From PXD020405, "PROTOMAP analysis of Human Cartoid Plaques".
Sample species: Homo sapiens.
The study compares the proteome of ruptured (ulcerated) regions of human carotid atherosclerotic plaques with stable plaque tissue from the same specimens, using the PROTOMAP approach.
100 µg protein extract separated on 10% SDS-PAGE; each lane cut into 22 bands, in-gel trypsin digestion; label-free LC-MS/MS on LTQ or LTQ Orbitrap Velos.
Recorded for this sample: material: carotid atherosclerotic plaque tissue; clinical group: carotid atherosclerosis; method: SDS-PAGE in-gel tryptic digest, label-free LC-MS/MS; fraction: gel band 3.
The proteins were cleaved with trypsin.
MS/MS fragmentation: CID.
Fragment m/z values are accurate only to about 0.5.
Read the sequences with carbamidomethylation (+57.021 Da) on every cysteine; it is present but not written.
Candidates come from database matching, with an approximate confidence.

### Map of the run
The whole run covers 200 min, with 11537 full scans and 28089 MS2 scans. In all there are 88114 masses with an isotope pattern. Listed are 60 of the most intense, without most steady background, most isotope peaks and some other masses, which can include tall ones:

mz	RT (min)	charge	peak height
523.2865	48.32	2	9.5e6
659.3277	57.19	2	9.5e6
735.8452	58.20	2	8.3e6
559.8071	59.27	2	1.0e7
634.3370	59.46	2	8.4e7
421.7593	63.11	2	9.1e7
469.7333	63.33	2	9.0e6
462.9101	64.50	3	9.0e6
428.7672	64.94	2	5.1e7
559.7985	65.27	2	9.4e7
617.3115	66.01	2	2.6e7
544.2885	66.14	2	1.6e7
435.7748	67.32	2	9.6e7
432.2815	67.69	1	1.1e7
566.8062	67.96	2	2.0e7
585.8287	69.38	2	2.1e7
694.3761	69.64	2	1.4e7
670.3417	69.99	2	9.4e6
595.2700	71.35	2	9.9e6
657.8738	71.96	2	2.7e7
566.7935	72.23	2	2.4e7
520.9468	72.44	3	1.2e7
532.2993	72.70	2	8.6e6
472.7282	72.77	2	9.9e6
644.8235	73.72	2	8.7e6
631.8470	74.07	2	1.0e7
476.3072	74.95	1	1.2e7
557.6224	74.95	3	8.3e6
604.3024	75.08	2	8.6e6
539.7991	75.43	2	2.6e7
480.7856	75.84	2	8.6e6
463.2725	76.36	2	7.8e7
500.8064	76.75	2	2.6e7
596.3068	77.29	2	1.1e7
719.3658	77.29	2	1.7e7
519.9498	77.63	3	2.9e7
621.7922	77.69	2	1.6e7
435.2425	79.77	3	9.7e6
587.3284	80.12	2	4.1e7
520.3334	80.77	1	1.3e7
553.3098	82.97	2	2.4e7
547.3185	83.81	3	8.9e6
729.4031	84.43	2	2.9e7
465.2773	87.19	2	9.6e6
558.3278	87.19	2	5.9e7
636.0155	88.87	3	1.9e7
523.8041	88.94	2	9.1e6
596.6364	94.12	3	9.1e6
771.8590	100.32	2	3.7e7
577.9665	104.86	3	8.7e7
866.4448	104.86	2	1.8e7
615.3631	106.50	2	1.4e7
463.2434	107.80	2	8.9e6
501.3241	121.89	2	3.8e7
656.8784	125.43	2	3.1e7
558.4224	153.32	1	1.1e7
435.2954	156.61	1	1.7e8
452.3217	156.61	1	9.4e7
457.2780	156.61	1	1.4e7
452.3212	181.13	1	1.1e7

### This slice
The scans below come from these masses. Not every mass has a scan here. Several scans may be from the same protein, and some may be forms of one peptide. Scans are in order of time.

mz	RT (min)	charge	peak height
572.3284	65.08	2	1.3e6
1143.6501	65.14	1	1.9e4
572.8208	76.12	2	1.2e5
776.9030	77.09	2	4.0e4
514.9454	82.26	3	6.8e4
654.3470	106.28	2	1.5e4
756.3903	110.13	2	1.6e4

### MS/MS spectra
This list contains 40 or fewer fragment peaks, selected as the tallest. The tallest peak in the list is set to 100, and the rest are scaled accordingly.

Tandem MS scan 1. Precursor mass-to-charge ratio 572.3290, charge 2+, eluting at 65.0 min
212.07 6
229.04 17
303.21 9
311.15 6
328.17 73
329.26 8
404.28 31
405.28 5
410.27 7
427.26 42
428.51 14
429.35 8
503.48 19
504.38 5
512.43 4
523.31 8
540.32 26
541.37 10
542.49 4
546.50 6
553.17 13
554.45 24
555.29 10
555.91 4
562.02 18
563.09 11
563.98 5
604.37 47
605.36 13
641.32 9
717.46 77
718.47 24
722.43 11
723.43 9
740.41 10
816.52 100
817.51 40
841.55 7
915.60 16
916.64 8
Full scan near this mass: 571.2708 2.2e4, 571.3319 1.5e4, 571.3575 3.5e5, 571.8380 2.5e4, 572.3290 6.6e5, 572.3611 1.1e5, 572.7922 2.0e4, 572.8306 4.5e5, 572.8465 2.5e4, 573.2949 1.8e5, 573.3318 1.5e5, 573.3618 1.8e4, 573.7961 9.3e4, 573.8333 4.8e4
Ranked matches:
  NNVVITVTQR [0.99]
Protein: CD109 antigen (CD109, Q6YHK3)
Ion assignments:
212.07 6 b2-NH3
229.04 17 b2
303.21 9 y2
311.15 6 b3-NH3
328.17 73 b3
329.26 8 none
404.28 31 y3
405.28 5 y3 isotope
410.27 7 b4-NH3
427.26 42 b4
428.51 14 none
429.35 8 none
503.48 19 y4
504.38 5 y4 isotope
512.43 4 a5
523.31 8 b5-NH3
540.32 26 b5
541.37 10 b5 isotope
542.49 4 none
546.50 6 none
553.17 13 none
554.45 24 none
555.29 10 none
555.91 4 none
562.02 18 none
563.09 11 none
563.98 5 none
604.37 47 y5
605.36 13 y5 isotope
641.32 9 b6
717.46 77 y6
718.47 24 y6 isotope
722.43 11 b7-H2O
723.43 9 none
740.41 10 b7
816.52 100 y7
817.51 40 y7 isotope
841.55 7 b8
915.60 16 y8
916.64 8 y8 isotope

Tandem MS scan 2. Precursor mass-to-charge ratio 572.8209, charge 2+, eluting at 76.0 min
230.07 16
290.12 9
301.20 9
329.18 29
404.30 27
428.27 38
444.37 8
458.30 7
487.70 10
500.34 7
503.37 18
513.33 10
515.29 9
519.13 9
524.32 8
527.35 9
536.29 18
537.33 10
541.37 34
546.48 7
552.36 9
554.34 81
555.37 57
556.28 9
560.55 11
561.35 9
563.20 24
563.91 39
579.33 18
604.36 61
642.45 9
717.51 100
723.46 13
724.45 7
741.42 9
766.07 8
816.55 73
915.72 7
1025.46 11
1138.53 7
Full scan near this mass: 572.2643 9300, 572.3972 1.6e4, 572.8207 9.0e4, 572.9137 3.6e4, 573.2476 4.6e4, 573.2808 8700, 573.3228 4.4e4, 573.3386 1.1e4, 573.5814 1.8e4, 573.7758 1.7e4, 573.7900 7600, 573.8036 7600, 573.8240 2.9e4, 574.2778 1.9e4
Against scan 1, this peptide measures about 0.98 Da heavier. The peaks in common include that scan's y3, y4, y5, y6, y7 and y8.
Ranked matches:
  N(deam)NVVITVTQR [0.70]
  NN(deam)VVITVTQR [0.25]
Protein: CD109 antigen (CD109, Q6YHK3)
Ion assignments (top candidate):
230.07 16 b2
290.12 9 none
301.20 9 a3
329.18 29 b3
404.30 27 y3
428.27 38 b4
444.37 8 none
458.30 7 y8 2+
487.70 10 none
500.34 7 none
503.37 18 y4
513.33 10 a5
515.29 9 y9 2+
519.13 9 none
524.32 8 b5-NH3
527.35 9 none
536.29 18 none
537.33 10 none
541.37 34 b5
546.48 7 none
552.36 9 none
554.34 81 none
555.37 57 none
556.28 9 none
560.55 11 none
561.35 9 none
563.20 24 none
563.91 39 p-H2O 2+
579.33 18 none
604.36 61 y5
642.45 9 b6
717.51 100 y6
723.46 13 b7-H2O
724.45 7 none
741.42 9 b7
766.07 8 none
816.55 73 y7
915.72 7 y8
1025.46 11 none
1138.53 7 none

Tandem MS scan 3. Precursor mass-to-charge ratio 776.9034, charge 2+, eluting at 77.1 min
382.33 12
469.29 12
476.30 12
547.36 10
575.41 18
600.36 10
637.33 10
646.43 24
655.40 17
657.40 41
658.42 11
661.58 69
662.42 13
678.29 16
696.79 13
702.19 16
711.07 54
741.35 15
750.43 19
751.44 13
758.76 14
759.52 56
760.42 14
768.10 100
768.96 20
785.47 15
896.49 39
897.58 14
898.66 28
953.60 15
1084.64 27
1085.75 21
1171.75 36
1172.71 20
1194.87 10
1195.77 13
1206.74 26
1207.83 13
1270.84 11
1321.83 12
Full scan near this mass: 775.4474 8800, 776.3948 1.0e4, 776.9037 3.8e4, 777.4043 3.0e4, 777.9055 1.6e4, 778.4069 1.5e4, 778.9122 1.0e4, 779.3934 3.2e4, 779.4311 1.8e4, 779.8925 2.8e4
Ranked matches:
  GPQVSGELKGPGVDVN [0.99]
Protein: Neuroblast differentiation-associated protein AHNAK (AHNAK, Q09666)
Ion assignments:
382.33 12 b4
469.29 12 b5
476.30 12 none
547.36 10 none
575.41 18 none
600.36 10 y6
637.33 10 b7-H2O
646.43 24 none
655.40 17 b7
657.40 41 y7
658.42 11 y7 isotope
661.58 69 b14 2+
662.42 13 none
678.29 16 none
696.79 13 none
702.19 16 none
711.07 54 b15 2+
741.35 15 none
750.43 19 b8-H2O
751.44 13 none
758.76 14 none
759.52 56 none
760.42 14 none
768.10 100 p-H2O 2+
768.96 20 none
785.47 15 y8
896.49 39 b9
897.58 14 b9 isotope
898.66 28 y9
953.60 15 b10
1084.64 27 y11
1085.75 21 y11 isotope
1171.75 36 y12
1172.71 20 y12 isotope
1194.87 10 none
1195.77 13 none
1206.74 26 b13
1207.83 13 b13 isotope
1270.84 11 y13
1321.83 12 b14

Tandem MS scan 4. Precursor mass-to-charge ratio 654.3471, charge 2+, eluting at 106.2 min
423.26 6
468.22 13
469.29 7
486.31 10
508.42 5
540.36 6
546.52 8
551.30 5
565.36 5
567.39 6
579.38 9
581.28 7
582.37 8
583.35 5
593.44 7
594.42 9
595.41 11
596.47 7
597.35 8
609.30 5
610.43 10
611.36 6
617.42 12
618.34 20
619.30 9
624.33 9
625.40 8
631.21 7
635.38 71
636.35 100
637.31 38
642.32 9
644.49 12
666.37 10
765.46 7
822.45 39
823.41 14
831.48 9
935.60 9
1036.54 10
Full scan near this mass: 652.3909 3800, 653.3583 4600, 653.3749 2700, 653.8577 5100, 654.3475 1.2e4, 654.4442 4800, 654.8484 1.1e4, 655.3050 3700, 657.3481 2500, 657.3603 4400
Ranked matches:
  N(deam)GVTLGVDQYLK [0.85]
Protein: Hemicentin-1 (HMCN1, Q96RW7)
Ion assignments:
423.26 6 y3
468.22 13 b5-H2O
469.29 7 none
486.31 10 b5
508.42 5 none
540.36 6 none
546.52 8 none
551.30 5 y4
565.36 5 none
567.39 6 none
579.38 9 none
581.28 7 none
582.37 8 none
583.35 5 none
593.44 7 none
594.42 9 none
595.41 11 none
596.47 7 none
597.35 8 none
609.30 5 none
610.43 10 none
611.36 6 none
617.42 12 none
618.34 20 none
619.30 9 none
624.33 9 b7-H2O
625.40 8 none
631.21 7 none
635.38 71 none
636.35 100 none
637.31 38 none
642.32 9 b7
644.49 12 none
666.37 10 y5
765.46 7 y6
822.45 39 y7
823.41 14 y7 isotope
831.48 9 none
935.60 9 y8
1036.54 10 y9

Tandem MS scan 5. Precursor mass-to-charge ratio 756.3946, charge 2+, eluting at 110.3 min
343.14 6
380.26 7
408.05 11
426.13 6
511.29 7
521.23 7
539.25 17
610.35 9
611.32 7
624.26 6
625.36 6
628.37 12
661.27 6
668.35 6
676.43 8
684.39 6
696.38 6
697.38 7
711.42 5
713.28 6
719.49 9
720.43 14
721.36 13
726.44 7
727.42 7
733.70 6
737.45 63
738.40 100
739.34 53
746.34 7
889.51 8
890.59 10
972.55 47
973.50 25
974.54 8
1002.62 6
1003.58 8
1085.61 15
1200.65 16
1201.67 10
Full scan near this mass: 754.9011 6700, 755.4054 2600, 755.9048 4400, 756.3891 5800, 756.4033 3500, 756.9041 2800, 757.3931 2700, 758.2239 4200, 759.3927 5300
Ranked matches:
  GPGVDLPSVNLSMPK picked at isotope +1 [0.35]
  GPGVDLPSVN(deam)LSMPK [0.15]
Protein: Neuroblast differentiation-associated protein AHNAK (AHNAK, Q09666), if the peptide is right
Ion assignments (top candidate):
343.14 6 none
380.26 7 none
408.05 11 b5-H2O
426.13 6 b5
511.29 7 a6
521.23 7 b6-H2O
539.25 17 b6
610.35 9 none
611.32 7 none
624.26 6 none
625.36 6 none
628.37 12 none
661.27 6 none
668.35 6 none
676.43 8 none
684.39 6 none
696.38 6 none
697.38 7 none
711.42 5 none
713.28 6 none
719.49 9 none
720.43 14 none
721.36 13 none
726.44 7 none
727.42 7 none
733.70 6 none
737.45 63 none
738.40 100 none
739.34 53 none
746.34 7 none
889.51 8 none
890.59 10 none
972.55 47 y9
973.50 25 y9 isotope
974.54 8 none
1002.62 6 none
1003.58 8 none
1085.61 15 y10
1200.65 16 y11
1201.67 10 y11 isotope

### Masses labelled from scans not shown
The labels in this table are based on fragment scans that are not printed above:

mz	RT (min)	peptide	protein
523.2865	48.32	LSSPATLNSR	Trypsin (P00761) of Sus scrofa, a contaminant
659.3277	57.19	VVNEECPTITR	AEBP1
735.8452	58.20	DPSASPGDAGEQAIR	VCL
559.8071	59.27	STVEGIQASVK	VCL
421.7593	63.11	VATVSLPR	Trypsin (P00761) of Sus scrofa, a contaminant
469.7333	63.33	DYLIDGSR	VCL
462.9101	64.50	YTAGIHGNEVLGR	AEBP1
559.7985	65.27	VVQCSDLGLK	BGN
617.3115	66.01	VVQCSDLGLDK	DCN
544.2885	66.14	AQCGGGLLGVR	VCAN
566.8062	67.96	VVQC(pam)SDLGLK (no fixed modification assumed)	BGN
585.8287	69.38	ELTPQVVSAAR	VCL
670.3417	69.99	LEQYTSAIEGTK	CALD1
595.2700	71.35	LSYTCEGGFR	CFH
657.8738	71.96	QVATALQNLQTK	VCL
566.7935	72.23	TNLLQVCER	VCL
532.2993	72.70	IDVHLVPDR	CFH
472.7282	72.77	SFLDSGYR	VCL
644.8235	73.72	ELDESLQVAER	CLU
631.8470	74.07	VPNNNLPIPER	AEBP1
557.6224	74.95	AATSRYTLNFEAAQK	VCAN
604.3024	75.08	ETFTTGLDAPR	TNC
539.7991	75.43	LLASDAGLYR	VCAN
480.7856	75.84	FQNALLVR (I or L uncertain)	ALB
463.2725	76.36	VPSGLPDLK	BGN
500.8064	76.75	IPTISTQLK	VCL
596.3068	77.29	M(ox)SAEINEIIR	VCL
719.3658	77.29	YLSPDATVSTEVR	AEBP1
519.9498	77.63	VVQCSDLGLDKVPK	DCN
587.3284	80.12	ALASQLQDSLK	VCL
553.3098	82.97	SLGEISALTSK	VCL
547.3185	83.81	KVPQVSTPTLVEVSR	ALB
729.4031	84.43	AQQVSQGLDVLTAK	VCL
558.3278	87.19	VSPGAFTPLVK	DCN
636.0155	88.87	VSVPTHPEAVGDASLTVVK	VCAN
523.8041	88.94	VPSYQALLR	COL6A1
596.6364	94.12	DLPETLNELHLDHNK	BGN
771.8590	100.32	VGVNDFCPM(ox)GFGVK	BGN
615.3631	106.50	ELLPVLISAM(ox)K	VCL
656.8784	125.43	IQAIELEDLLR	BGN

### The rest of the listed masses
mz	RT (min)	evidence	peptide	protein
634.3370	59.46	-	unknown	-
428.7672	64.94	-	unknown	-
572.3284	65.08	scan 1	NNVVITVTQR	CD109
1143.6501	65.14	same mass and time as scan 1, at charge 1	NNVVITVTQR	CD109
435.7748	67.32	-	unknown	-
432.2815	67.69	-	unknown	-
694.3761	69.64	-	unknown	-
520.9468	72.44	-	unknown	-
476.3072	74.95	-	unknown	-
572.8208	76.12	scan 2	N(deam)NVVITVTQR (site uncertain)	CD109
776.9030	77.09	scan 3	GPQVSGELKGPGVDVN	AHNAK
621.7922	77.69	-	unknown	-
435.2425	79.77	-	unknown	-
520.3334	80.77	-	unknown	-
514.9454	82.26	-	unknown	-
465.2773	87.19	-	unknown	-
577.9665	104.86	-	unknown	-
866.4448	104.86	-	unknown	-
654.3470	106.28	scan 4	N(deam)GVTLGVDQYLK	HMCN1
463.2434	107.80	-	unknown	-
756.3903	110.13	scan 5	GPGVDLPSVNLSMPK picked at isotope +1 (only a guess)	AHNAK, if the peptide is right
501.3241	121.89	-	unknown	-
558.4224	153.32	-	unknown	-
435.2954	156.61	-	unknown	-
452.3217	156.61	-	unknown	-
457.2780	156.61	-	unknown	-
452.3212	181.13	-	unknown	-